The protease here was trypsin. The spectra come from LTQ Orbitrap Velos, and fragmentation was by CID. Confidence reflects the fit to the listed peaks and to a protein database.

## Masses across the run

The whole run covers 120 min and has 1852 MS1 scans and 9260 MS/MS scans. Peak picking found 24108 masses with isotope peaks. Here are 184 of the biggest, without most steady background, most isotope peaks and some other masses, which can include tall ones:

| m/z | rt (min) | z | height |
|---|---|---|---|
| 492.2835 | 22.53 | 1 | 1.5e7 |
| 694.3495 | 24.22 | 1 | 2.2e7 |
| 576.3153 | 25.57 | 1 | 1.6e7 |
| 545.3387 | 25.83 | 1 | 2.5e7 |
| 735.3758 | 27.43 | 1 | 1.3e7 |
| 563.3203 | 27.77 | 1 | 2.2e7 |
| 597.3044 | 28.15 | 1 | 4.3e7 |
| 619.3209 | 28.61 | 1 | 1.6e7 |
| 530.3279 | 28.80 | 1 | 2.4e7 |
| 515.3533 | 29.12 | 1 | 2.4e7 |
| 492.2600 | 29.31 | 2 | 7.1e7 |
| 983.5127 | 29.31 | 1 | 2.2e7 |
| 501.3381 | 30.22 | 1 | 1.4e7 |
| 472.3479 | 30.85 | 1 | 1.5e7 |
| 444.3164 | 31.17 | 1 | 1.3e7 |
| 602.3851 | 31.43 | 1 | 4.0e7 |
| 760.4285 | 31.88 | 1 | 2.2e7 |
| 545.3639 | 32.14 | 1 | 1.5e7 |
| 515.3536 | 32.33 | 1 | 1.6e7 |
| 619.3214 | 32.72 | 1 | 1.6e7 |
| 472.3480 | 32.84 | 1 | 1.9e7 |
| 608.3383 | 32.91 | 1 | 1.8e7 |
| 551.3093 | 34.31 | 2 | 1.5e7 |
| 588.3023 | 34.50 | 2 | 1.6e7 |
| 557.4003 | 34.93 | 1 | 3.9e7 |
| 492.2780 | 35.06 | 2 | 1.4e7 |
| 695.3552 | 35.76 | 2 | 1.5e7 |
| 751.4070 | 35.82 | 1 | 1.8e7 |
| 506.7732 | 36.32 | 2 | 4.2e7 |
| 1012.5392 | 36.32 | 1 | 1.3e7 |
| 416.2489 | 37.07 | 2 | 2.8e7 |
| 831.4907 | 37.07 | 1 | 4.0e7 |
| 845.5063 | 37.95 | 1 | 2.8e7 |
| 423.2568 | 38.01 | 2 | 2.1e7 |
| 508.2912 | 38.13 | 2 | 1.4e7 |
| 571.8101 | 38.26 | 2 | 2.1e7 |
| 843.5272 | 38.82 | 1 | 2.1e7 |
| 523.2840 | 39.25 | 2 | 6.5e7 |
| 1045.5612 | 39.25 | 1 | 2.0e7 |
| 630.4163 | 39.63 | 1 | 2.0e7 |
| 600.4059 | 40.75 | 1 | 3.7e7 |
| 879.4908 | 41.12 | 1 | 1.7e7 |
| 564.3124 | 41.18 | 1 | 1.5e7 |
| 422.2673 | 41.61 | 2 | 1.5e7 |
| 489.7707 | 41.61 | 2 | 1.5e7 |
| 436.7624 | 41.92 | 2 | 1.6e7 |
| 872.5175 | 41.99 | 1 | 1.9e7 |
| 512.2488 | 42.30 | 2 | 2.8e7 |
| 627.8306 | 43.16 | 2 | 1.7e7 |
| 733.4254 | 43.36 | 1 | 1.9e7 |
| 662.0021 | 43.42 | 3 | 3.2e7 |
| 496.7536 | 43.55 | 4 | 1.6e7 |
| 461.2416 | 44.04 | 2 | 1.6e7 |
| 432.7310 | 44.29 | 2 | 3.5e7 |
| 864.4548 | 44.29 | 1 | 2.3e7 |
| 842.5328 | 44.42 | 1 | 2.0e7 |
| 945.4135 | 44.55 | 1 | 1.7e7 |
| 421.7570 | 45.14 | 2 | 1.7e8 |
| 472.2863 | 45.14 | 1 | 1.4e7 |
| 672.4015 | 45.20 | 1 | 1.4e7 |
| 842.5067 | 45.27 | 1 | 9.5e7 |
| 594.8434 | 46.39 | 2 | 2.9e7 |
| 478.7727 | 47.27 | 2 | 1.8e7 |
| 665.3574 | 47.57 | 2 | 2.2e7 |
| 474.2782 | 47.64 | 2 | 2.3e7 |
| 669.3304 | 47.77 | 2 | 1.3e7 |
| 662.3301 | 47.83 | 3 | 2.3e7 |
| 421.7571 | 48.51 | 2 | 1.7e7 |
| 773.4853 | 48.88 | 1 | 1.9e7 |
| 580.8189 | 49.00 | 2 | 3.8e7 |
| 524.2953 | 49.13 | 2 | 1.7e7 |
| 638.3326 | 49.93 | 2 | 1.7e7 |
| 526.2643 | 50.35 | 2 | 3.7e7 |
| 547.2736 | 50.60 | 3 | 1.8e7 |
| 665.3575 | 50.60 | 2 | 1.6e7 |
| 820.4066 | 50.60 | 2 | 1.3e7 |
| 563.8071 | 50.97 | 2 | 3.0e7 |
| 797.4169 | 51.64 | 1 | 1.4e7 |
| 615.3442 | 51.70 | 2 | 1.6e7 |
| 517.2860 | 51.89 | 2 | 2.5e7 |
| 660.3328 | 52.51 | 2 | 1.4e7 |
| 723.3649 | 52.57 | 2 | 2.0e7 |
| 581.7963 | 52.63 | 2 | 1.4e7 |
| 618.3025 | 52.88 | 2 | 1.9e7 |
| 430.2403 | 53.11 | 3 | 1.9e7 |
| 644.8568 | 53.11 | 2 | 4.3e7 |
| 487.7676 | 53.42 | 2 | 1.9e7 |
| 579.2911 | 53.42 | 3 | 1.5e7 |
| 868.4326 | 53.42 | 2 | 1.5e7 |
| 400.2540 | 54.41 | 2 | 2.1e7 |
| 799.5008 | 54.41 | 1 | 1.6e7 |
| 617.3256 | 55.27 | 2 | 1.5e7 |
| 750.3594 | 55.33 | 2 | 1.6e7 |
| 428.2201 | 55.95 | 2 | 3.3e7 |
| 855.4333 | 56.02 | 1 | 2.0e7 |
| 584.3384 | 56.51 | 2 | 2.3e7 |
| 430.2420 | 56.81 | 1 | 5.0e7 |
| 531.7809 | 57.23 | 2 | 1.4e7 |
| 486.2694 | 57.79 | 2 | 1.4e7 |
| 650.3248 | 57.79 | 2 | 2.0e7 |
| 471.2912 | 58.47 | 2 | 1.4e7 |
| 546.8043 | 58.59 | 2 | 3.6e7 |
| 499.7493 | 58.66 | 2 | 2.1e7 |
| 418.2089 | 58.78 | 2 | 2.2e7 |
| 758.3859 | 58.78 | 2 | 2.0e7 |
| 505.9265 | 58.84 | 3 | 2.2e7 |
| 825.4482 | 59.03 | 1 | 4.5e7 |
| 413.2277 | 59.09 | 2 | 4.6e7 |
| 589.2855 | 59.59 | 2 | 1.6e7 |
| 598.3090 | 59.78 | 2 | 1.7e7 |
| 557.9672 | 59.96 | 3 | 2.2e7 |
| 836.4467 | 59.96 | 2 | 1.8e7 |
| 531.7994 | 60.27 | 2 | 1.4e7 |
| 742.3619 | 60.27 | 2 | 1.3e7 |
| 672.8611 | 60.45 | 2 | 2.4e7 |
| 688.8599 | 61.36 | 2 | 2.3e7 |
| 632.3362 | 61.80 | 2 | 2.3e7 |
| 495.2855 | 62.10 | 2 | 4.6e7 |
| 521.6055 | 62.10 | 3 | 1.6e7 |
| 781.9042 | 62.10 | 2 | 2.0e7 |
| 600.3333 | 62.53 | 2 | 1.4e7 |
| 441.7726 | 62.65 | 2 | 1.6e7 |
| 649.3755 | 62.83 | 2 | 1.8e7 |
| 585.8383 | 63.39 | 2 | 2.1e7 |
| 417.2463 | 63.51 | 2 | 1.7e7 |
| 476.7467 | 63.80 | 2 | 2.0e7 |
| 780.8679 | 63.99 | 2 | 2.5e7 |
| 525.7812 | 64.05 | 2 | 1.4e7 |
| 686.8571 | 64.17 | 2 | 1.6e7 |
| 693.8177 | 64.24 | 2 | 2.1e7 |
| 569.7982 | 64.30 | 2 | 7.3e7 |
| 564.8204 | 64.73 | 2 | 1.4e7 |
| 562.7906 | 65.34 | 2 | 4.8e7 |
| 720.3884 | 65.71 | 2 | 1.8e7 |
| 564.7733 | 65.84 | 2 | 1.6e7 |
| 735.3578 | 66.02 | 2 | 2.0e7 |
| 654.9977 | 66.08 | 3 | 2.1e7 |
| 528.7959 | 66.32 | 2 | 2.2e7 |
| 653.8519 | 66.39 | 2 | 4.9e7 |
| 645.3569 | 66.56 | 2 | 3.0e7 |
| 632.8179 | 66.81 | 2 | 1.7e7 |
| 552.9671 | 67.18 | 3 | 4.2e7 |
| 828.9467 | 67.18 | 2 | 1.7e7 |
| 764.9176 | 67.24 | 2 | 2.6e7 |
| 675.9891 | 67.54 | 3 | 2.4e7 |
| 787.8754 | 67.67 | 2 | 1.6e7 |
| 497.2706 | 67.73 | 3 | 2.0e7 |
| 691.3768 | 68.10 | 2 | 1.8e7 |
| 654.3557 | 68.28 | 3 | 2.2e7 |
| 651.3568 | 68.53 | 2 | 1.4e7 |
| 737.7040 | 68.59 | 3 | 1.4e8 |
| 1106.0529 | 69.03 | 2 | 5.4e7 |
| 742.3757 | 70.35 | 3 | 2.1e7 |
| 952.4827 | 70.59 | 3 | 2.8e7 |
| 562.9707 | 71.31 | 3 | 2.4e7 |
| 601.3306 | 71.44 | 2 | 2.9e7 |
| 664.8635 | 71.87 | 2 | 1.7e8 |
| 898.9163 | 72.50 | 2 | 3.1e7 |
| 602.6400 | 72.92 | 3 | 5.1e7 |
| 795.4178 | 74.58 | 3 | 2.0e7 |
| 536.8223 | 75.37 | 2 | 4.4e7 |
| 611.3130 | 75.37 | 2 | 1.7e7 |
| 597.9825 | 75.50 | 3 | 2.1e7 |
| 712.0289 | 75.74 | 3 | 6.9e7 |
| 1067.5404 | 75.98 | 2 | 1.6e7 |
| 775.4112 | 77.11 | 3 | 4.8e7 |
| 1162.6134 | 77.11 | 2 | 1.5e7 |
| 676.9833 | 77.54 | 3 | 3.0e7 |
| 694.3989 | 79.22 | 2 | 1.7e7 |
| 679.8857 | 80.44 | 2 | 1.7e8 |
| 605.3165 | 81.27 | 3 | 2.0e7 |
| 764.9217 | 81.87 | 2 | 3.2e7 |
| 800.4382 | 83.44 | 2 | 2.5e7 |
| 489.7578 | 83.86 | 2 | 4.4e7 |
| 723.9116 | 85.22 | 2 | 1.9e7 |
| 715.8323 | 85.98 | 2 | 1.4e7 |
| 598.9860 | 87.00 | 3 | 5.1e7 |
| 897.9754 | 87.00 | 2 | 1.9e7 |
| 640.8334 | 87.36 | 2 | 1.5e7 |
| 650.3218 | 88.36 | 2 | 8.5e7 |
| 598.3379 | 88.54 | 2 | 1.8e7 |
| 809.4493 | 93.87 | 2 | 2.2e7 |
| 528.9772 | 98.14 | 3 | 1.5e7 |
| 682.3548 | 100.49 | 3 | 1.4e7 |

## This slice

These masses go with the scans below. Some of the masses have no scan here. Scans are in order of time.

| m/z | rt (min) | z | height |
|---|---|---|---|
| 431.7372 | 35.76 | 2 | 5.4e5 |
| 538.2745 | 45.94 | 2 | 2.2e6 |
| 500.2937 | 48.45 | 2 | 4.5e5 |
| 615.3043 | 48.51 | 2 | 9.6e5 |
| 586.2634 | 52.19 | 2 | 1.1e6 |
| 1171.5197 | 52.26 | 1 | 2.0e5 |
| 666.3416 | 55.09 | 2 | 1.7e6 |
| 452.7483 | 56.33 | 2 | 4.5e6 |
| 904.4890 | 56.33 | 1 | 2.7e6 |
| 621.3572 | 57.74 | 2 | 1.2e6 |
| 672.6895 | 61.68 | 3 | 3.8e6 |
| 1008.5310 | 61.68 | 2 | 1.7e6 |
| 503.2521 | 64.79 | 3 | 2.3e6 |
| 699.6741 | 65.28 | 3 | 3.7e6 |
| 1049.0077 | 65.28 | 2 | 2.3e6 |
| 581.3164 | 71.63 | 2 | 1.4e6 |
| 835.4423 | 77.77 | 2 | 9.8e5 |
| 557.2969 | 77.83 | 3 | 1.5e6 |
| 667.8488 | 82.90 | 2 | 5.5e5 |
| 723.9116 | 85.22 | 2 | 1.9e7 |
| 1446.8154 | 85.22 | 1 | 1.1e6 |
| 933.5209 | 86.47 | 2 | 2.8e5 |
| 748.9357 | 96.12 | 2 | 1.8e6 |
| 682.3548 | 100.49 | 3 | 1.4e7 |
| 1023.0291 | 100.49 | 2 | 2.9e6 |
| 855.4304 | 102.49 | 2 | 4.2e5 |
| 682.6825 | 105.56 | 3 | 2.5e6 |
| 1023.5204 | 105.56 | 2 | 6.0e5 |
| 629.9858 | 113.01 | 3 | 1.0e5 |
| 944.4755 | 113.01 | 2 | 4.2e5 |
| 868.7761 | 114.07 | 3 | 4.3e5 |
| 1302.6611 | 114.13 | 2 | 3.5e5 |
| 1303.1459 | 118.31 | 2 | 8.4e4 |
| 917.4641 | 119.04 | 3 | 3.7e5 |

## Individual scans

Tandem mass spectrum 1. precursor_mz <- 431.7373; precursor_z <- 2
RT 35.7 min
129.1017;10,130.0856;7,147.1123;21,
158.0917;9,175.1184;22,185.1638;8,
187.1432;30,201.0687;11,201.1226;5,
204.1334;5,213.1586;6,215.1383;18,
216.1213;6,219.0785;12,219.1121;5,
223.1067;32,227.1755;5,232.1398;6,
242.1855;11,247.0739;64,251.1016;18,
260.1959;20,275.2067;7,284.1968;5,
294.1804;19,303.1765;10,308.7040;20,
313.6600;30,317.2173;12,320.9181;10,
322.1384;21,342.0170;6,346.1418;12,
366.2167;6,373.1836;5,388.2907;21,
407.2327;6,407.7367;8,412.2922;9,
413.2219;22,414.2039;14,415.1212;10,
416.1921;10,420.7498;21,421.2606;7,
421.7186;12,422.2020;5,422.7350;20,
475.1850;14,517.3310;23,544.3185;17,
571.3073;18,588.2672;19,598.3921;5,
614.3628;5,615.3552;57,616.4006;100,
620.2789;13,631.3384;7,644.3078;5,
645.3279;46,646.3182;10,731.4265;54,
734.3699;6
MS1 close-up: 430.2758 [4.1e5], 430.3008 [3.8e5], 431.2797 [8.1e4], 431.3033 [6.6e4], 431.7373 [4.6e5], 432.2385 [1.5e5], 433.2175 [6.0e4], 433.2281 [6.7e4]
Annotation: 129.10: y1-H2O, 130.09: y1-NH3, 147.11: y1, 219.08: a2, 247.07: b2, 275.21: y2, 308.70: y5 2+, 346.14: b3, 388.29: y3, 422.74: precursor-H2O 2+, 475.19: b4, 517.33: y4, 588.27: b5, 598.39: y5-H2O, 616.40: y5
Sequences that fit:
1) DMVEIKK 90%
2) MDVEIKK 5%

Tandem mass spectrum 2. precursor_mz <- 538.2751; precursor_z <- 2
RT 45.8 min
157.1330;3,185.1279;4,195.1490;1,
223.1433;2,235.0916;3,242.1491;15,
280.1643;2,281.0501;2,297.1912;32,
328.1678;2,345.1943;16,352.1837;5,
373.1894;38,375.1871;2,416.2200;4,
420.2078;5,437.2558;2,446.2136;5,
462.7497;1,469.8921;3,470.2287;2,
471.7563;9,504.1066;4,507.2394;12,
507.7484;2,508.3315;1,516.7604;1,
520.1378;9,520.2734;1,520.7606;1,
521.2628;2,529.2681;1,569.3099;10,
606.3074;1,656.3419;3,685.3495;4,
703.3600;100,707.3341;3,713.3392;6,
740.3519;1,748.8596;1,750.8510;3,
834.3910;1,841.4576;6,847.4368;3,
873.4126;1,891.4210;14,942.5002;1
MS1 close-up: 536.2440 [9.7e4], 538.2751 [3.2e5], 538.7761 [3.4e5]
Annotation: 157.13: a2, 185.13: b2, 235.09: y2, 242.15: b3, 328.17: MPV internal, 345.19: a4, 352.18: y7 2+, 373.19: b4, 420.21: y4, 446.21: y9 2+, 462.75: b10-H2O 2+, 471.76: b10 2+, 507.24: y5, 529.27: precursor-H2O 2+, 569.31: b6, 606.31: y6, 656.34: b7, 685.35: y7-H2O, 703.36: y7, 841.46: b9, 873.41: y9-H2O, 891.42: y9, 942.50: b10
Sequences that fit:
1) ALGMPVSGKTD 99%

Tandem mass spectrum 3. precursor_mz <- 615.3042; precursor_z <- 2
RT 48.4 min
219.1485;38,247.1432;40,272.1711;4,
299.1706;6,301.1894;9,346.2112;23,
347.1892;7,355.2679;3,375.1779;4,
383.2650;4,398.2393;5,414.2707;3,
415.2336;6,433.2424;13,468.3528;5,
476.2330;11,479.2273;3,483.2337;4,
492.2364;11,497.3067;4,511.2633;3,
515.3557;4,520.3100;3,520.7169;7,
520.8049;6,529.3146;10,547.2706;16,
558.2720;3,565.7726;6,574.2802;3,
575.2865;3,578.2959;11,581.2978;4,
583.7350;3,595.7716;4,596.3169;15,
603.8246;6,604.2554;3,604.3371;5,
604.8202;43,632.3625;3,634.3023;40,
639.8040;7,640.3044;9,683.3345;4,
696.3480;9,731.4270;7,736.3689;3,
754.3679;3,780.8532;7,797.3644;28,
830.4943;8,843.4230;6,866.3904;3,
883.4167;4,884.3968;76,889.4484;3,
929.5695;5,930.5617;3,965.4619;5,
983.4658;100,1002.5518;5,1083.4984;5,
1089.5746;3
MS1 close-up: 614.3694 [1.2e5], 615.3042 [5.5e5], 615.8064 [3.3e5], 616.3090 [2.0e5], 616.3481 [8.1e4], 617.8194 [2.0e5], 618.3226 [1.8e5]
Annotation: 219.15: a2, 247.14: b2, 346.21: b3, 347.19: y3, 415.23: b4-H2O, 433.24: b4, 476.23: y4, 483.23: y9-H2O 2+, 492.24: y9 2+, 547.27: y5, 565.77: y10 2+, 578.30: b5-H2O, 634.30: y6, 683.33: b6, 736.37: b7-H2O, 754.37: b7, 797.36: y7, 866.39: y8-H2O, 883.42: b8, 884.40: y8, 965.46: y9-H2O, 983.47: y9, 1083.50: b10
Sequences that fit:
1) VFVSYSAEAEK 99%

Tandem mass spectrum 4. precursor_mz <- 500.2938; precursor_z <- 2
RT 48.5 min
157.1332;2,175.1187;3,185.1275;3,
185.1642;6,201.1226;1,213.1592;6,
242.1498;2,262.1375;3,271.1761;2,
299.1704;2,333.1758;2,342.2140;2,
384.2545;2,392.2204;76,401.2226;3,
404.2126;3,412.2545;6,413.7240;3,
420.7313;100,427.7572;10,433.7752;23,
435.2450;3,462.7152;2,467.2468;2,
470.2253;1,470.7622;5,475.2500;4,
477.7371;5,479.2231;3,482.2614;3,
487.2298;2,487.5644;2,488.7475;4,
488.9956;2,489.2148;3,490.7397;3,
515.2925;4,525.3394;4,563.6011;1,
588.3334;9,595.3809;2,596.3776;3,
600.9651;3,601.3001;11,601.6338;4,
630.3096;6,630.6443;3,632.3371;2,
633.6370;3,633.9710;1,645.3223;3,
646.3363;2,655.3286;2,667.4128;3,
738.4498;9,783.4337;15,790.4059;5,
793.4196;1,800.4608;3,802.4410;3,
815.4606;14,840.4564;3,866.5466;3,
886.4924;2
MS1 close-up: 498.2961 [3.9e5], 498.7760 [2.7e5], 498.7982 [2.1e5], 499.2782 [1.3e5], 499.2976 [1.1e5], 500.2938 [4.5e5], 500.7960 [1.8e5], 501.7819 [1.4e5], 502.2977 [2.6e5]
Annotation: 157.13: a2, 185.13: b2, 242.15: b3, 262.14: y2, 271.18: a4, 299.17: b4, 333.18: y3, 342.21: AAAK internal, 404.21: y4, 412.25: b5, 433.78: b10 2+, 475.25: y5, 525.34: b6, 588.33: y6, 596.38: b7, 667.41: b8, 738.45: b9, 815.46: y9, 866.55: b10, 886.49: y10
Sequences that fit:
1) IAGGIIAAAKD 99%

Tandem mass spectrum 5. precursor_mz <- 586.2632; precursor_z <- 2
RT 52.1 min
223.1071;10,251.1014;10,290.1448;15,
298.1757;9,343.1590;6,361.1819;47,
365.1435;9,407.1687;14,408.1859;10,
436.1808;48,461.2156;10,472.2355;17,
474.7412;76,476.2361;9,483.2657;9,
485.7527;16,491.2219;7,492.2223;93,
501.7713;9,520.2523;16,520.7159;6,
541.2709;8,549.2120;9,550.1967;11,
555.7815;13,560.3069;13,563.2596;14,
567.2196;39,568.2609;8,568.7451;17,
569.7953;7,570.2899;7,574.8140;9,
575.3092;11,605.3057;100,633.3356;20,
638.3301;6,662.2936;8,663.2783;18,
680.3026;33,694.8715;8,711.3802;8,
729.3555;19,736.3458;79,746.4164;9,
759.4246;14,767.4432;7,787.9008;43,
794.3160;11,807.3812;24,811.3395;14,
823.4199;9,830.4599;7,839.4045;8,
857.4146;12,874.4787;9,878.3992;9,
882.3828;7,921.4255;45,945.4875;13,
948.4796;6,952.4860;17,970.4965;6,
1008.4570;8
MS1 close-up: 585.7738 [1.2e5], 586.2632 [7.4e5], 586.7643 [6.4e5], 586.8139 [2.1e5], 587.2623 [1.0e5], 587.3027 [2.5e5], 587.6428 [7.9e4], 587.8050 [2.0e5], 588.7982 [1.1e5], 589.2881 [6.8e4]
Annotation: 223.11: a2, 251.10: b2, 290.14: y2, 361.18: y3, 365.14: b3, 408.19: a4, 436.18: b4, 461.22: y8 2+, 492.22: y4, 549.21: b5-H2O, 550.20: b5-NH3, 567.22: b5, 605.31: y5, 662.29: b6-H2O, 663.28: b6-NH3, 680.30: b6, 736.35: y6, 794.32: b7-NH3, 807.38: y7, 811.34: b7, 882.38: b8, 921.43: y8, 1008.46: y9
Sequences that fit:
1) YSNAMLMADR 99%

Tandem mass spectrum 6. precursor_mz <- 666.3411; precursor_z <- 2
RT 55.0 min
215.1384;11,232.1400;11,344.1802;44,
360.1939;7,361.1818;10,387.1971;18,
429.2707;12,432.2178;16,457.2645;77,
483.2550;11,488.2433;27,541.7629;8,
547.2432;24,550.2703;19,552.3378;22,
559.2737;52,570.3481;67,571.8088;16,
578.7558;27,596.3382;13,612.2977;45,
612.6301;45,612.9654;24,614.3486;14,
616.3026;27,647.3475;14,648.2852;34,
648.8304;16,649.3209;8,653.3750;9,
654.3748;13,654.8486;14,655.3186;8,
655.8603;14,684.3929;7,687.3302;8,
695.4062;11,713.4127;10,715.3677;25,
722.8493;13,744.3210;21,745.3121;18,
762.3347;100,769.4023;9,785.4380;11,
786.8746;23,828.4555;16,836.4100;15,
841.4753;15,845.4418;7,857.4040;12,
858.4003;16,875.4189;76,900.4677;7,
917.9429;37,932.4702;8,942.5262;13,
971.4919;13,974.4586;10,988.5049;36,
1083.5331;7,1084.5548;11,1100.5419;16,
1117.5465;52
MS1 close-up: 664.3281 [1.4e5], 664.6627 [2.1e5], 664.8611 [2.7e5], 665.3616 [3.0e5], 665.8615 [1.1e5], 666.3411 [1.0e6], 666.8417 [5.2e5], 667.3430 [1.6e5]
Annotation: 215.14: b2, 232.14: y2, 344.18: b3, 361.18: y3, 429.27: a4, 432.22: y4, 457.26: b4, 547.24: y5, 550.27: y10-H2O 2+, 552.34: b5-H2O, 559.27: y10 2+, 570.35: b5, 648.29: y6, 684.39: b6, 744.32: y7-H2O, 745.31: y7-NH3, 762.33: y7, 785.44: b7, 857.40: y8-H2O, 858.40: y8-NH3, 875.42: y8, 900.47: b8, 971.49: b9, 988.50: y9, 1100.54: b10, 1117.55: y10
Sequences that fit:
1) TIEIINTDAEGR 99%

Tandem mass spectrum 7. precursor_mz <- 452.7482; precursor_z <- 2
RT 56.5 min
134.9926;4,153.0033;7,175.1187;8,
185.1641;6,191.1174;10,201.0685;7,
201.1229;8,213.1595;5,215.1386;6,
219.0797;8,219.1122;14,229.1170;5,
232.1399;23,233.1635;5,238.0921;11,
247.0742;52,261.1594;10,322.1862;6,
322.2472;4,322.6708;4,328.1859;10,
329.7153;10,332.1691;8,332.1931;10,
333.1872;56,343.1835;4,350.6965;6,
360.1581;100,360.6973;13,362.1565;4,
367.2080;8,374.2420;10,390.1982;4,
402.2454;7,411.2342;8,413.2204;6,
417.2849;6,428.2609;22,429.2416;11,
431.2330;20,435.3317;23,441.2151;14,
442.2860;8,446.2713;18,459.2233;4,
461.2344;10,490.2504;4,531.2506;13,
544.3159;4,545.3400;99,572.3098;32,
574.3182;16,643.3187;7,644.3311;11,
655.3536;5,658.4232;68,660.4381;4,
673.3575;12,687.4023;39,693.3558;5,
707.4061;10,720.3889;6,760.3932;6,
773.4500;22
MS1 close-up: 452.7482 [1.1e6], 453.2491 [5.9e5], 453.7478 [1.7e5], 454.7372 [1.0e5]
Annotation: 175.12: y1, 185.16: IV-CO internal, 201.12: DI-CO internal, 213.16: IV internal, 215.14: LT internal, 219.08: a2, 229.12: DI internal, 232.14: y2, 247.07: b2, 328.19: DIV internal, 329.72: y6 2+, 333.19: y3, 360.16: b3, 428.26: y4-H2O, 429.24: y4-NH3, 431.23: a4, 441.22: b4-H2O, 446.27: y4, 459.22: b4, 544.32: a5, 545.34: y5, 572.31: b5, 655.35: b6-H2O, 658.42: y6, 673.36: b6, 773.45: y7
Sequences that fit:
1) MDIVLTGR 99%

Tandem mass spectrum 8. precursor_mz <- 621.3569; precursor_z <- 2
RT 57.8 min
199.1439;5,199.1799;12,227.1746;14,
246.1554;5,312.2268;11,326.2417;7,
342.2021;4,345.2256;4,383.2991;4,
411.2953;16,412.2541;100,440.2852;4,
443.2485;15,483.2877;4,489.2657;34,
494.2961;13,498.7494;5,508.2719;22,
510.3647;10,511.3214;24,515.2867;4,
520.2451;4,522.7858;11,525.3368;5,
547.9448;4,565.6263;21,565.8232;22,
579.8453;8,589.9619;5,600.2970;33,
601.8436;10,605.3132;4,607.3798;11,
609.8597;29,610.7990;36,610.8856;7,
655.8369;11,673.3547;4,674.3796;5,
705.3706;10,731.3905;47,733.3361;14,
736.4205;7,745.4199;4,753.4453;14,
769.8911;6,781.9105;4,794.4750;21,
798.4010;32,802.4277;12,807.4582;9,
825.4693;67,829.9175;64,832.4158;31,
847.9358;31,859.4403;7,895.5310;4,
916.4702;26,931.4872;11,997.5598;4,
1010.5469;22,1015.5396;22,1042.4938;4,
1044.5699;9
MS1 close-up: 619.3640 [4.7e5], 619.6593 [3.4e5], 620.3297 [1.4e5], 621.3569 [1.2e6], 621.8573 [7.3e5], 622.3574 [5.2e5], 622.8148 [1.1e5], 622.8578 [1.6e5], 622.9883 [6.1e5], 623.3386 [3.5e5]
Annotation: 199.18: a2, 227.17: b2, 326.24: b3, 440.29: b4, 489.27: y5, 494.30: b5-NH3, 508.27: y10 2+, 511.32: b5, 600.30: y6-H2O, 607.38: b6-NH3, 731.39: y7, 736.42: b7-NH3, 753.45: b7, 802.43: y8, 916.47: y9, 1015.54: y10
Sequences that fit:
1) LLVNAIEPTSGK 90%

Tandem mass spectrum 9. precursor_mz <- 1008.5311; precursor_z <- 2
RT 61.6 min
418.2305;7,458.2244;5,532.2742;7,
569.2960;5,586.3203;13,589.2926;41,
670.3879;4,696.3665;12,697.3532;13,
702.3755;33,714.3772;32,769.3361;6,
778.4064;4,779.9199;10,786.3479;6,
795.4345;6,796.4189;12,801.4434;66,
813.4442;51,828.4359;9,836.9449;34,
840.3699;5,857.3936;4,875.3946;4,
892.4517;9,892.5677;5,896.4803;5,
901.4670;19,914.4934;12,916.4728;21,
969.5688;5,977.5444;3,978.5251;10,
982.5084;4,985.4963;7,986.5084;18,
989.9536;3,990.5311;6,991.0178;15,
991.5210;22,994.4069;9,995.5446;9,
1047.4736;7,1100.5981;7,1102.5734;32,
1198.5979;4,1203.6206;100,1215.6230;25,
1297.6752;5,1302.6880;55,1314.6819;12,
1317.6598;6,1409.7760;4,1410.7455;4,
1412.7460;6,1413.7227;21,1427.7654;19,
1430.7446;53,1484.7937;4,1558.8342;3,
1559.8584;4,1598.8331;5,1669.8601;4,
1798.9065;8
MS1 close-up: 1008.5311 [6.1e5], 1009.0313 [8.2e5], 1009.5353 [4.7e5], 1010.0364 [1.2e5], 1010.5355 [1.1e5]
Annotation: 418.23: y4, 458.22: b4, 532.27: y5, 569.30: b5-NH3, 586.32: b5, 589.29: y6, 696.37: b6-H2O, 697.35: b6-NH3, 702.38: y7, 714.38: b6, 779.92: y15 2+, 795.43: b7-H2O, 796.42: b7-NH3, 801.44: y8, 813.44: b7, 828.44: y16-NH3 2+, 836.94: y16 2+, 892.45: y17-H2O 2+, 896.48: b8-H2O, 901.47: y17 2+, 914.49: b8, 916.47: y9, 985.50: y10-H2O, 995.54: b9-H2O, 1100.60: b10, 1102.57: y11, 1198.60: b11-NH3, 1203.62: y12, 1215.62: b11, 1297.68: b12-NH3, 1302.69: y13, 1314.68: b12, 1409.78: b13-H2O, 1410.75: b13-NH3, 1412.75: y14-H2O, 1413.72: y14-NH3, 1427.77: b13, 1430.74: y14, 1484.79: b14, 1558.83: y15, 1598.83: b15, 1669.86: b16, 1798.91: b17
Sequences that fit:
1) TLENKQVTVSDVLGNAEAK 99%

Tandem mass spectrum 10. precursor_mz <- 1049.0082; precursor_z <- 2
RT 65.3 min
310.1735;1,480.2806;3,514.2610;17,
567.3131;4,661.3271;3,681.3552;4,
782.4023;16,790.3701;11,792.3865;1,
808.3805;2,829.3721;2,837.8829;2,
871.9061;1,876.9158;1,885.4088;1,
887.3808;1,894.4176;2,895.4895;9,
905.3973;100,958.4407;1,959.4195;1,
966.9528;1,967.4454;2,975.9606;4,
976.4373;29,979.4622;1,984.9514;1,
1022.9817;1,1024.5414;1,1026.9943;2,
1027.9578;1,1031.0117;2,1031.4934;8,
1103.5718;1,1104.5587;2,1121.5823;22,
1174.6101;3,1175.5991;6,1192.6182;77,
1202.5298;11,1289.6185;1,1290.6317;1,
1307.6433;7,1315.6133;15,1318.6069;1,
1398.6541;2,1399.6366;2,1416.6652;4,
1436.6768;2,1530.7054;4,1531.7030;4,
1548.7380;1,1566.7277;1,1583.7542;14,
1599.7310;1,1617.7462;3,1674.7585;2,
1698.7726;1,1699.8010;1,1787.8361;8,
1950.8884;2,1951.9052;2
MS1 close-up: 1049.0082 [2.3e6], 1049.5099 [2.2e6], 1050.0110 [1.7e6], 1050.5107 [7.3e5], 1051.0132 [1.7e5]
Annotation: 310.17: y2, 480.28: y4, 514.26: b4, 567.31: y5, 661.33: b5, 681.36: y6, 782.40: y7, 790.37: b6, 792.39: y14 2+, 829.37: b15-NH3 2+, 837.88: b15 2+, 887.38: b7-H2O, 894.42: b16 2+, 895.49: y8, 905.40: b7, 966.95: b17-H2O 2+, 967.45: b17-NH3 2+, 975.96: b17 2+, 976.44: b8, 1103.57: y10-H2O, 1104.56: y10-NH3, 1121.58: y10, 1174.61: y11-H2O, 1175.60: y11-NH3, 1192.62: y11, 1202.53: b10, 1307.64: y12, 1315.61: b11, 1398.65: b12-H2O, 1399.64: b12-NH3, 1416.67: b12, 1436.68: y13, 1530.71: b13, 1531.70: b13 iso1, 1566.73: y14-NH3, 1583.75: y14, 1599.73: b14-H2O, 1617.75: b14, 1674.76: b15, 1698.77: y15, 1787.84: b16, 1950.89: b17, 1951.91: b17 iso1
Sequences that fit:
1) LREDFEDAPEITNSGLYK 99%

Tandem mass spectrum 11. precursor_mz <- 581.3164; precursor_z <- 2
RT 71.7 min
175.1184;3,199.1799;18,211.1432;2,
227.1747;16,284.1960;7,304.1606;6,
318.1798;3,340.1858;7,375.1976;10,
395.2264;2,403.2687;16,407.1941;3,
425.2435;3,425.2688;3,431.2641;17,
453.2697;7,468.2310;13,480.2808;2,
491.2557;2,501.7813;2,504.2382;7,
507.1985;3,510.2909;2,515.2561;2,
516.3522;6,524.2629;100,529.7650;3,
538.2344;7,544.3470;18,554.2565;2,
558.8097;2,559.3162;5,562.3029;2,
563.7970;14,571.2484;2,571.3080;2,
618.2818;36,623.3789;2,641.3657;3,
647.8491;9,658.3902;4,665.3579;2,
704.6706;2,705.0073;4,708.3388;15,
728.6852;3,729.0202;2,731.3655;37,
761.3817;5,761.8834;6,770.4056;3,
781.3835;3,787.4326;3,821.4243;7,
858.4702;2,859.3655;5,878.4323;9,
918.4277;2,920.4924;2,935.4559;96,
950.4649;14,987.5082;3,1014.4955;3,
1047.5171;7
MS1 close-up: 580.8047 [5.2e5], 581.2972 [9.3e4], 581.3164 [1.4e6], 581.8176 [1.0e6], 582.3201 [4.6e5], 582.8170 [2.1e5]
Annotation: 175.12: y1, 199.18: a2, 227.17: b2, 284.20: b3, 304.16: y2, 318.18: LGF internal, 375.20: y3, 403.27: a4, 431.26: b4, 468.23: y8 2+, 504.24: y4, 516.35: a5, 544.35: b5, 618.28: y5, 641.37: b6-NH3, 658.39: b6, 731.37: y6, 770.41: b7-NH3, 787.43: b7, 858.47: b8, 878.43: y7, 918.43: y8-NH3, 935.46: y8, 987.51: b9
Sequences that fit:
1) LLGFLNEAER 99%

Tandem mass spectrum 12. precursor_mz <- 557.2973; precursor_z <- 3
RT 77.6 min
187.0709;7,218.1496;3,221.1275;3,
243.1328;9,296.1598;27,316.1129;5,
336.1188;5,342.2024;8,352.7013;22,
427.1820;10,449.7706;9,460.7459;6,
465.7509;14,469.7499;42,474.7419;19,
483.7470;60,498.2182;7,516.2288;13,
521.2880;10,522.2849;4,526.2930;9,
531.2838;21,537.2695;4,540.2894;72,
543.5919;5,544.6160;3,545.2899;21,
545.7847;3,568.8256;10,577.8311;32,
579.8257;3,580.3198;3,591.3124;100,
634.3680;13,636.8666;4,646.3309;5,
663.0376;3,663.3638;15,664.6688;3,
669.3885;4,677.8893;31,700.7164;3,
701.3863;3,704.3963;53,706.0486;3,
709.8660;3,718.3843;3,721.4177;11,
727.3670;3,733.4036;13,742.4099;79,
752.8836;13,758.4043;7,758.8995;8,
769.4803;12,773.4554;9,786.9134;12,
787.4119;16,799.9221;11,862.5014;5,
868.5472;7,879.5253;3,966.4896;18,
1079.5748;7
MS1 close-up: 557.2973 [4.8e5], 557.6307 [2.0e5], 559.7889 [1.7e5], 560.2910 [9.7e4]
Annotation: 187.07: b2, 218.15: y2, 296.16: y5 2+, 316.11: b3, 352.70: y6 2+, 474.74: b9-H2O 2+, 483.75: b9 2+, 498.22: b5-H2O, 516.23: b5, 521.29: y9 2+, 531.28: b10-H2O 2+, 540.29: b10 2+, 568.83: y10-H2O 2+, 577.83: y10 2+, 591.31: y5, 634.37: y11 2+, 677.89: y12 2+, 704.40: y6, 733.40: y13-H2O 2+, 742.41: y13 2+, 799.92: y14 2+, 966.49: b9, 1079.57: b10
Sequences that fit:
1) AN(deam)ESLLHTVIPFQ(deam)AK 99%

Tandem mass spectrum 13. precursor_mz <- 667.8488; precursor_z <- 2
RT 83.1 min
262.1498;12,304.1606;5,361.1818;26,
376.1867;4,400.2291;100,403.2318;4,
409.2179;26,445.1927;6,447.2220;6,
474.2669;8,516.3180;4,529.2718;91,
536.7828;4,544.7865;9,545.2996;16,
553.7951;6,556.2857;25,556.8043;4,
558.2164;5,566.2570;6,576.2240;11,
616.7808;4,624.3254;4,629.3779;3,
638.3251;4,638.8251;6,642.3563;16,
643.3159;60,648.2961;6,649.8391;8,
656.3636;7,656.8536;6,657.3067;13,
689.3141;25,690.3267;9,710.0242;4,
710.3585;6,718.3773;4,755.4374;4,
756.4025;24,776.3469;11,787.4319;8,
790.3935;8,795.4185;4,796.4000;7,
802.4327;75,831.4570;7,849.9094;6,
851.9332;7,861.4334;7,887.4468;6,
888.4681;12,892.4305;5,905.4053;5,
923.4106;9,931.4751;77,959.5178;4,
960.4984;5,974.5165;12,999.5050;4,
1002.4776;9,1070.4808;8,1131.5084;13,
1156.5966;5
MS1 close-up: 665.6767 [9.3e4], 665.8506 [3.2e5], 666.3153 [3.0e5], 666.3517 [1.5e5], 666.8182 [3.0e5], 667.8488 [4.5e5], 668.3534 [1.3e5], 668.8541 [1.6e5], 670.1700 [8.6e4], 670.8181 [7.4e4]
Annotation: 304.16: y2, 361.18: y3, 376.19: b3, 447.22: b4, 474.27: y4, 544.79: y10-H2O 2+, 545.30: y5, 553.80: y10 2+, 787.43: y7, 790.39: b7, 861.43: b8, 888.47: y8, 959.52: y9, 974.52: b9
Sequences that fit:
1) LDFATLEALGER 90%

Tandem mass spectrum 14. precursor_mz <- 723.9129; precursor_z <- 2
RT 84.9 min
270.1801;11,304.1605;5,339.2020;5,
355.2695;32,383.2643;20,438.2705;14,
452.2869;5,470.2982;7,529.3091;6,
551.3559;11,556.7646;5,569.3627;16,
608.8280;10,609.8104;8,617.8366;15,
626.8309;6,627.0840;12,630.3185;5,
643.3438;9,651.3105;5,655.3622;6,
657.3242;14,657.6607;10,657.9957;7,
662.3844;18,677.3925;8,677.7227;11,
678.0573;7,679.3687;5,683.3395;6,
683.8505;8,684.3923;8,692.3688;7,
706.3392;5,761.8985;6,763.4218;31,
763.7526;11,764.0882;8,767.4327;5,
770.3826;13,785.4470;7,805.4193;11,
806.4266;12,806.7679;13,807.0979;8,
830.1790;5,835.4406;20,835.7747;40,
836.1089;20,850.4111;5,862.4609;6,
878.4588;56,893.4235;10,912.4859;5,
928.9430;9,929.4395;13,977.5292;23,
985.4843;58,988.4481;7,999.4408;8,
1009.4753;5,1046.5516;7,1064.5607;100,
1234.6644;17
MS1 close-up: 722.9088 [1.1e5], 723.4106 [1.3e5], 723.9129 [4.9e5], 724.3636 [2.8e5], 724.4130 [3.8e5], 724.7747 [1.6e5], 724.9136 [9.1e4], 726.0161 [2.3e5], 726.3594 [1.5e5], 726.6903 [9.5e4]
Annotation: 270.18: b3, 355.27: a4, 383.26: b4, 452.29: b5-H2O, 470.30: b5, 551.36: b6-H2O, 569.36: b6, 608.83: y12-H2O 2+, 617.84: y12 2+, 662.38: y6, 684.39: b7, 767.43: b8-H2O, 785.45: b8, 878.46: y8, 977.53: y9, 1046.55: y10-H2O, 1064.56: y10, 1234.66: y12
Sequences that fit:
1) VLGISVDTPFSLAK 99%

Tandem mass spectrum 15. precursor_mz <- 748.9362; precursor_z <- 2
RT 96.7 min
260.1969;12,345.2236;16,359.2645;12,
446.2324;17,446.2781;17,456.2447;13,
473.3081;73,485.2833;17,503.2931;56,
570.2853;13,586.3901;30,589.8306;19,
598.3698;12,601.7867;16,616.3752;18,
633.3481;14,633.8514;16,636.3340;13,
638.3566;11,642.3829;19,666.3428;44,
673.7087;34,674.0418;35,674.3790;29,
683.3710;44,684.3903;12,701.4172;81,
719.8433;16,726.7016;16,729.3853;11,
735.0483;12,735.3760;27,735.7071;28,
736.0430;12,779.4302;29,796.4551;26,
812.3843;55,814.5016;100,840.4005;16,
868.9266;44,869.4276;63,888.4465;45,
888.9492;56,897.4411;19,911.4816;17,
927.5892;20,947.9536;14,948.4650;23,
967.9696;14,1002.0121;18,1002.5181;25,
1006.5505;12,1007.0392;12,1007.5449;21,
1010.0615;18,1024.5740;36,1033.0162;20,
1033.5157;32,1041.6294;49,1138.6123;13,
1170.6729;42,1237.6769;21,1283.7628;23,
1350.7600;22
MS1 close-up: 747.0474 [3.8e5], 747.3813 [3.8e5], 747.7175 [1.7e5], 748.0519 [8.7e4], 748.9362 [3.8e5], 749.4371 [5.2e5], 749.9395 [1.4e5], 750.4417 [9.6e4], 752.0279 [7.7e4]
Annotation: 260.20: y2, 359.26: y3, 456.24: b4, 473.31: y4, 570.29: b5, 586.39: y5, 642.38: y11 2+, 666.34: b6-NH3, 683.37: b6, 684.39: y6-NH3, 701.42: y6, 779.43: b7-NH3, 796.46: b7, 814.50: y7, 911.48: b8, 927.59: y8, 1006.55: b9-H2O, 1007.54: b9-NH3, 1024.57: b9, 1041.63: y9, 1138.61: b10, 1170.67: y10, 1237.68: b11, 1283.76: y11, 1350.76: b12
Sequences that fit:
1) VNIENLLDLNVIK 99%

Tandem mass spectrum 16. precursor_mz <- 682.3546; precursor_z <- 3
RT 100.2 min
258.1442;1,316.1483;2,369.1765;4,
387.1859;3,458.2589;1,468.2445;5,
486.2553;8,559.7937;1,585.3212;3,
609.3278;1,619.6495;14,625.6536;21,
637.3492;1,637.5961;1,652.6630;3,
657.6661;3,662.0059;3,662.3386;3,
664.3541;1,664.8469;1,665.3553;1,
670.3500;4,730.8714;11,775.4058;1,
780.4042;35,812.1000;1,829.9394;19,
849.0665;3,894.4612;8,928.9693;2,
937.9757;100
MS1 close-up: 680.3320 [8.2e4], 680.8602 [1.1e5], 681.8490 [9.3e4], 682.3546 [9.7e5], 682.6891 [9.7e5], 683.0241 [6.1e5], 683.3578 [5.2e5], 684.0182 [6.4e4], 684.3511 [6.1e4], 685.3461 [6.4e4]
Annotation: 258.14: b3, 316.15: VSE internal, 369.18: b4-H2O, 387.19: b4, 458.26: a5, 468.24: b5-H2O, 486.26: b5, 559.79: y10 2+, 585.32: b6, 609.33: y11 2+, 625.65: y17 3+, 664.35: y12-H2O 2+, 664.85: y12-NH3 2+, 670.35: y6, 730.87: y13 2+, 780.40: y14 2+, 829.94: y15 2+, 894.46: y16 2+, 928.97: y17-H2O 2+, 937.98: y17 2+
Sequences that fit:
1) AVSEVVDQVFSTITDHVAK 90%

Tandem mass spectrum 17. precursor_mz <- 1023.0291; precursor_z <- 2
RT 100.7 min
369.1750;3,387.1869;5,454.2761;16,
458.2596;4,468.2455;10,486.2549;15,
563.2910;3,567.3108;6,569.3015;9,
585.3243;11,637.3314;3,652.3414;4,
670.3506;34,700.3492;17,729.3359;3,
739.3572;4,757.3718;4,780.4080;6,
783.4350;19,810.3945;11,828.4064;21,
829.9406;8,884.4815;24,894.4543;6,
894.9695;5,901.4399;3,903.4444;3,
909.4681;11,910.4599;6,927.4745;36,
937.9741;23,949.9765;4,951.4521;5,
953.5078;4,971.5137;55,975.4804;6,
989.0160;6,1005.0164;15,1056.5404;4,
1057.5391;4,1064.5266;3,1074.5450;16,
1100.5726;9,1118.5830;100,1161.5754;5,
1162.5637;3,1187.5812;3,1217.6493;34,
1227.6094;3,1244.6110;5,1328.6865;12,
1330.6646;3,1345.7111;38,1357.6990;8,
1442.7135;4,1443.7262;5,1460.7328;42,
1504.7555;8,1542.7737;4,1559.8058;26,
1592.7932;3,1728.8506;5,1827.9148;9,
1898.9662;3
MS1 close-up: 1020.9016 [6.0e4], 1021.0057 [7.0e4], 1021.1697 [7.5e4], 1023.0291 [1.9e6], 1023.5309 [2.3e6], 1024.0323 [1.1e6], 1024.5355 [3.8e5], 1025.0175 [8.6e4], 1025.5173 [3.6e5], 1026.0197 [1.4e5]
Same neutral mass as scan 16, at another charge and at about the same time. Shared peaks include that scan's b4, b5, b6, y6, y14 2+, y15 2+, y16 2+ and y17 2+.
Annotation: 369.18: b4-H2O, 387.19: b4, 454.28: y4, 458.26: a5, 468.25: b5-H2O, 486.25: b5, 567.31: b6-H2O, 569.30: y5, 585.32: b6, 652.34: y6-H2O, 670.35: y6, 700.35: b7, 780.41: y14 2+, 783.44: y7, 810.39: b8-H2O, 828.41: b8, 829.94: y15 2+, 884.48: y8, 894.45: y16 2+, 909.47: b9-H2O, 927.47: b9, 937.97: y17 2+, 949.98: b18 2+, 953.51: y9-H2O, 971.51: y9, 1056.54: b10-H2O, 1057.54: b10-H2O iso1, 1074.55: b10, 1100.57: y10-H2O, 1118.58: y10, 1161.58: b11, 1217.65: y11, 1244.61: b12-H2O, 1328.69: y12-NH3, 1345.71: y12, 1357.70: b13-H2O, 1442.71: y13-H2O, 1443.73: y13-H2O iso1, 1460.73: y13, 1542.77: y14-NH3, 1559.81: y14, 1728.85: b16, 1827.91: b17
Sequences that fit:
1) AVSEVVDQVFSTITDHVAK 99%

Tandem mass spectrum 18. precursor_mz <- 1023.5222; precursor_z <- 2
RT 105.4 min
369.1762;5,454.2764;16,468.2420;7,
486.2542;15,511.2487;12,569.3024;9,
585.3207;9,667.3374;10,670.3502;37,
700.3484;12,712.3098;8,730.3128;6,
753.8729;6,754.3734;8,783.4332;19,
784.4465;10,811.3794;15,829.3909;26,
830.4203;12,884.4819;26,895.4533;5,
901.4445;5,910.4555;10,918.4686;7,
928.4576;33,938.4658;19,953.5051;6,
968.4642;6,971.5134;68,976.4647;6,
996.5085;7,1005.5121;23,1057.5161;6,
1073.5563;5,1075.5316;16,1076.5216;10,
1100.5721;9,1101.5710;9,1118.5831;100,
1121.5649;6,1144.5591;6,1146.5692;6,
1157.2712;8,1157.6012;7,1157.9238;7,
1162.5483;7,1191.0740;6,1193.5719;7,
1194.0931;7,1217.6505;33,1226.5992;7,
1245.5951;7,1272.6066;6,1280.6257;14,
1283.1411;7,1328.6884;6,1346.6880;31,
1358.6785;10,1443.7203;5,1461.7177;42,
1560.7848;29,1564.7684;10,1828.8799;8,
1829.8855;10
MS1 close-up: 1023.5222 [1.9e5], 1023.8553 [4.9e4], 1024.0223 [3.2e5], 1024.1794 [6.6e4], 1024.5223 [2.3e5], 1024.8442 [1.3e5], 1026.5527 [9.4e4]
Against scan 17, this peptide measures about 0.99 Da heavier. The peaks in common include scan 17's y4, y5, y6, y7, y8, y9, y10 and y11. Shifted by that mass: that scan's b8 to 829.39, b9 to 928.46, b10 to 1075.53, b11 to 1162.55, b17 to 1828.88.
Annotation: 369.18: b4-H2O, 454.28: y4, 468.24: b5-H2O, 486.25: b5, 569.30: y5, 585.32: b6, 670.35: y6, 700.35: b7, 783.43: y7, 811.38: b8-H2O, 829.39: b8, 884.48: y8, 910.46: b9-H2O, 928.46: b9, 938.47: y17 2+, 953.51: y9-H2O, 971.51: y9, 1057.52: b10-H2O, 1075.53: b10, 1100.57: y10-H2O, 1101.57: y10-H2O iso1, 1118.58: y10, 1144.56: b11-H2O, 1162.55: b11, 1217.65: y11, 1245.60: b12-H2O, 1328.69: y12-H2O, 1346.69: y12, 1358.68: b13-H2O, 1443.72: y13-H2O, 1461.72: y13, 1560.78: y14, 1828.88: b17, 1829.89: b17 iso1
Sequences that fit:
1) AVSEVVDQ(deam)VFSTITDHVAK 99%

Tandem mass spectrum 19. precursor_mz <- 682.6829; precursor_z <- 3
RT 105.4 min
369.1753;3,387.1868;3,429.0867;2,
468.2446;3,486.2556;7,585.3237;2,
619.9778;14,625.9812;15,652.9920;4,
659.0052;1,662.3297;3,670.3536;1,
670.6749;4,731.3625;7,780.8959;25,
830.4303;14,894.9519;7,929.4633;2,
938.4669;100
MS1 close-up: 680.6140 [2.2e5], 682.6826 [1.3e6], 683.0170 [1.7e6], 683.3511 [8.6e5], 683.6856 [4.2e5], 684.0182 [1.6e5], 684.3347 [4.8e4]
The same neutral mass as scan 18, at another charge and at about the same time. The peaks in common include scan 18's b5, b6, y6 and y17 2+.
Annotation: 369.18: b4-H2O, 387.19: b4, 468.24: b5-H2O, 486.26: b5, 585.32: b6, 625.98: y17 3+, 659.01: y18 3+, 670.35: y6, 731.36: y13 2+, 780.90: y14 2+, 830.43: y15 2+, 894.95: y16 2+, 929.46: y17-H2O 2+, 938.47: y17 2+
Sequences that fit:
1) AVSEVVDQ(deam)VFSTITDHVAK 80%

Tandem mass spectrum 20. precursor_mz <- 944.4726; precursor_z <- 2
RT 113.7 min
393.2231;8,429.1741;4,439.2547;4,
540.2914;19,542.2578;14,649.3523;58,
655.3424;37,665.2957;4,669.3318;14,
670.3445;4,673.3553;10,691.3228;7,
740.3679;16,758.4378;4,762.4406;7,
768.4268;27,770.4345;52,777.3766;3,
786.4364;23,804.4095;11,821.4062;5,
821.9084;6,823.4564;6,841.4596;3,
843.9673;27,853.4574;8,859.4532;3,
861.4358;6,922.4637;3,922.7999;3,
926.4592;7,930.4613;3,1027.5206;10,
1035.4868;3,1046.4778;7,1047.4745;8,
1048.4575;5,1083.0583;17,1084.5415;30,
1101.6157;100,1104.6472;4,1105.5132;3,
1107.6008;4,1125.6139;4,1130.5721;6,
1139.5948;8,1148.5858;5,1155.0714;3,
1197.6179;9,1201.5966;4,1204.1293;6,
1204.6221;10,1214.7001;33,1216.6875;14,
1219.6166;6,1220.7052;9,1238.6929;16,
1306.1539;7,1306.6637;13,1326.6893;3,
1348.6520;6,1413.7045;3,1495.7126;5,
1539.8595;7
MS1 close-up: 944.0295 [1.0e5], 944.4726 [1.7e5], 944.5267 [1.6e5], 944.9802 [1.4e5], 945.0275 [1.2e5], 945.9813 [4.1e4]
Annotation: 393.22: y3, 540.29: y4, 669.33: y5, 691.32: b6, 740.37: y6, 804.41: b7, 821.41: y15 2+, 821.91: y15 2+ iso1, 853.46: y7, 861.44: b8, 922.46: y8-H2O, 930.46: b9-H2O, 1027.52: y9, 1035.49: b10, 1084.54: y10, 1130.57: b11-H2O, 1148.59: b11, 1197.62: y11, 1201.60: b12-H2O, 1219.62: b12, 1326.69: y12, 1348.65: b13, 1413.70: y13, 1495.71: b14
Sequences that fit:
1) FVLDSELGSSLAEFFAR 99%

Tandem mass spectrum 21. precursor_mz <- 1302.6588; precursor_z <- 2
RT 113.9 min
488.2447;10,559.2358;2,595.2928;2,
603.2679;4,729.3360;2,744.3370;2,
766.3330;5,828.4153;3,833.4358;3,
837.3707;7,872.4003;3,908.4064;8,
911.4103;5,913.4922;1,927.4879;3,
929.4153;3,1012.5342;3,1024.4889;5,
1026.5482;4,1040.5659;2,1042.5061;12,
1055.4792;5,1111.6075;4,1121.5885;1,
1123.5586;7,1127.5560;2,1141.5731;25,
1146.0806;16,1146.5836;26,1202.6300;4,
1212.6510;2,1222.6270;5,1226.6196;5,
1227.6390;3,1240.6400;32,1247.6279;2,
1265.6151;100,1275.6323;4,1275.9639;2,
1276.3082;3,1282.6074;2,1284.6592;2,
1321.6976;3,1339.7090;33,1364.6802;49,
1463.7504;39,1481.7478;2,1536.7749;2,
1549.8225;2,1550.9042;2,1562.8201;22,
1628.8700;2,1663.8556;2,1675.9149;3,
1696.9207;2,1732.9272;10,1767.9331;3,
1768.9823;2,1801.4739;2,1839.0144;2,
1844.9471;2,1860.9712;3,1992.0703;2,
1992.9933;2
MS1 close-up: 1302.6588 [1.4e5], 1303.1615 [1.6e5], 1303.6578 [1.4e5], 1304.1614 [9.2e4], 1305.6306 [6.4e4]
Annotation: 488.24: y4, 559.24: PMAMQ internal, 595.29: b6-H2O, 603.27: y5, 744.34: b7, 766.33: y6, 837.37: y7, 872.40: b8, 908.41: y8, 911.41: b9-H2O, 929.42: b9, 1024.49: b10-H2O, 1042.51: b10, 1055.48: y9, 1123.56: b11-H2O, 1141.57: b11, 1146.08: y21 2+, 1146.58: y21 2+ iso1, 1202.63: y22 2+, 1212.65: a12, 1222.63: b12-H2O, 1240.64: b12, 1265.62: y11, 1321.70: b13-H2O, 1339.71: b13, 1364.68: y12, 1463.75: y13, 1562.82: y14, 1675.91: y15, 1696.92: b16, 1732.93: y16, 1767.93: b17, 1860.97: y17
Sequences that fit:
1) EALPMAMQGLVVVPLFAAYDPESR 99%

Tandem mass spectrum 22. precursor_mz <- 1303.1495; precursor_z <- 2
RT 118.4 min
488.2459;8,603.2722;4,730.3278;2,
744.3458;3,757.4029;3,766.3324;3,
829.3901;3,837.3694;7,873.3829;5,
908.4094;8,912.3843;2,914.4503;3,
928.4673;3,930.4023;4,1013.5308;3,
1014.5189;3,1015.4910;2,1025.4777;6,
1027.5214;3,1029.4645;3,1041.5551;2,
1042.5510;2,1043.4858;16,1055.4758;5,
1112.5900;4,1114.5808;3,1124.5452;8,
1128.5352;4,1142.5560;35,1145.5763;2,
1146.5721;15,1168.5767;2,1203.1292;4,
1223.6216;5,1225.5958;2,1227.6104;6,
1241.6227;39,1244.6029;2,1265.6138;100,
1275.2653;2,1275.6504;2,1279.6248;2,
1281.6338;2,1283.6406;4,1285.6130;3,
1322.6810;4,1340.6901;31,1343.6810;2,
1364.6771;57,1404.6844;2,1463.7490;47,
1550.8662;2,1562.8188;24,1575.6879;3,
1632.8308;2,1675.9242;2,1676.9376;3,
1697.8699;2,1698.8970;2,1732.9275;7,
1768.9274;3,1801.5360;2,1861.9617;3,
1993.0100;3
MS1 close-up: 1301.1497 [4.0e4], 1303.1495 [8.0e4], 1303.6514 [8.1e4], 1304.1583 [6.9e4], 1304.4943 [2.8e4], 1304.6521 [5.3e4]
Compared with scan 21, this peptide measures about 0.98 Da heavier. Recurring here: that scan's y7, y8, y9, y11, y12, y13, y14 and y16. Shifted by that mass: scan 21's b8 to 873.38, b9 to 930.40, b10 to 1043.49, b11 to 1142.56, b12 to 1241.62.
Annotation: 488.25: y4, 603.27: y5, 744.35: b7, 766.33: y6, 837.37: y7, 873.38: b8, 908.41: y8, 912.38: b9-H2O, 930.40: b9, 1015.49: a10, 1025.48: b10-H2O, 1043.49: b10, 1055.48: y9, 1124.55: b11-H2O, 1142.56: b11, 1146.57: y21 2+, 1203.13: y22 2+, 1223.62: b12-H2O, 1241.62: b12, 1265.61: y11, 1322.68: b13-H2O, 1340.69: b13, 1364.68: y12, 1463.75: y13, 1562.82: y14, 1732.93: y16, 1768.93: b17, 1861.96: y17, 1993.01: y18
Sequences that fit:
1) EALPMAMQ(deam)GLVVVPLFAAYDPESR 98%

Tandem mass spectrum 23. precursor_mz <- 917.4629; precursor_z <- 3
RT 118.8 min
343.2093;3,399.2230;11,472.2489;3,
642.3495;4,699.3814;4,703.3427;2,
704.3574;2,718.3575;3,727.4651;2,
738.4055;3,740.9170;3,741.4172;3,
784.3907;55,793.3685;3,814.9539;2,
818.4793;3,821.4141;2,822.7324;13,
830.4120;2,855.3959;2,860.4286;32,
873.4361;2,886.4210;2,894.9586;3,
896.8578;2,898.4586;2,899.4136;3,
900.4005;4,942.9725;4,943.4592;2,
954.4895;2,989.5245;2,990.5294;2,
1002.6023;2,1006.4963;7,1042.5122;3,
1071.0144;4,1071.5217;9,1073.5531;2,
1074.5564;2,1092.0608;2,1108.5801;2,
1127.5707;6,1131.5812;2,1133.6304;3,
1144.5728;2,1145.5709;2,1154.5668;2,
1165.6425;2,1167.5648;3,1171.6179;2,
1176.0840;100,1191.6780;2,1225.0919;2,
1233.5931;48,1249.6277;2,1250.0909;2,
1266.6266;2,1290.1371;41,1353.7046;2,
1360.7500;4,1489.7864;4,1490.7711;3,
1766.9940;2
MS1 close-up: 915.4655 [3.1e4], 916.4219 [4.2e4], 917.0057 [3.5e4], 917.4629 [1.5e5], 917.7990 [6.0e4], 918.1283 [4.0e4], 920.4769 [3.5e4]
Annotation: 399.22: b4, 704.36: y12 2+, 718.36: y6, 738.41: b7, 821.41: y14 2+, 822.73: y21 3+, 860.43: y22 3+, 1006.50: y17 2+, 1071.01: y18 2+, 1071.52: y18 2+ iso1, 1074.56: y9, 1108.58: b10, 1127.57: y19 2+, 1167.56: y20-NH3 2+, 1176.08: y20 2+, 1225.09: y21-NH3 2+, 1233.59: y21 2+, 1290.14: y22 2+
Sequences that fit:
1) AVLDPLEQEIYAAFDKIDALEEEK with an M+1 precursor 90%

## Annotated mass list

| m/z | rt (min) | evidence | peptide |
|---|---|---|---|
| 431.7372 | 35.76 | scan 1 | DMVEIKK |
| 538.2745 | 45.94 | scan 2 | ALGMPVSGKTD |
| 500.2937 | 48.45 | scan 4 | IAGGIIAAAKD |
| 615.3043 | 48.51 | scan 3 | VFVSYSAEAEK |
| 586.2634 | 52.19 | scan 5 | YSNAMLMADR |
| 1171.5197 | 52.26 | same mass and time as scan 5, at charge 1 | YSNAMLMADR |
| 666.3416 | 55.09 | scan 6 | TIEIINTDAEGR |
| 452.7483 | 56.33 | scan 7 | MDIVLTGR |
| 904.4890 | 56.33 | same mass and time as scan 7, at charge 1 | MDIVLTGR |
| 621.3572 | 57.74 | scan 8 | LLVNAIEPTSGK |
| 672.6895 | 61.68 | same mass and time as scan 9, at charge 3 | TLENKQVTVSDVLGNAEAK |
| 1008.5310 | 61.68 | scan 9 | TLENKQVTVSDVLGNAEAK |
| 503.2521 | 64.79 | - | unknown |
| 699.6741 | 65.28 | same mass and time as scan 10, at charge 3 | LREDFEDAPEITNSGLYK |
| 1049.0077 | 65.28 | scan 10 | LREDFEDAPEITNSGLYK |
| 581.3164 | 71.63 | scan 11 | LLGFLNEAER |
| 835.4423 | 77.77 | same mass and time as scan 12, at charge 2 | AN(deam)ESLLHTVIPFQ(deam)AK |
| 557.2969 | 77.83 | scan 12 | AN(deam)ESLLHTVIPFQ(deam)AK |
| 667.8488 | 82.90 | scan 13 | LDFATLEALGER |
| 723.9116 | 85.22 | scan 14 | VLGISVDTPFSLAK |
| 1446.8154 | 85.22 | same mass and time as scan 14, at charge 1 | VLGISVDTPFSLAK |
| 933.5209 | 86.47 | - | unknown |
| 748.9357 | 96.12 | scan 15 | VNIENLLDLNVIK |
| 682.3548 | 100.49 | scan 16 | AVSEVVDQVFSTITDHVAK |
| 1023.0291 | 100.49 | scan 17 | AVSEVVDQVFSTITDHVAK |
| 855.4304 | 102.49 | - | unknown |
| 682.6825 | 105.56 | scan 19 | AVSEVVDQ(deam)VFSTITDHVAK (uncertain) |
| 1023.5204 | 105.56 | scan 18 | AVSEVVDQ(deam)VFSTITDHVAK |
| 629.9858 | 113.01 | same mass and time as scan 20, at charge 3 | FVLDSELGSSLAEFFAR |
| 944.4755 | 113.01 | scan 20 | FVLDSELGSSLAEFFAR |
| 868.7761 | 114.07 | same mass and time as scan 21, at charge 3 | EALPMAMQGLVVVPLFAAYDPESR |
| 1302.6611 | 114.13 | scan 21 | EALPMAMQGLVVVPLFAAYDPESR |
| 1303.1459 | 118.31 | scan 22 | EALPMAMQ(deam)GLVVVPLFAAYDPESR |
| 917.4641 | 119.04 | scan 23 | AVLDPLEQEIYAAFDKIDALEEEK with an M+1 precursor |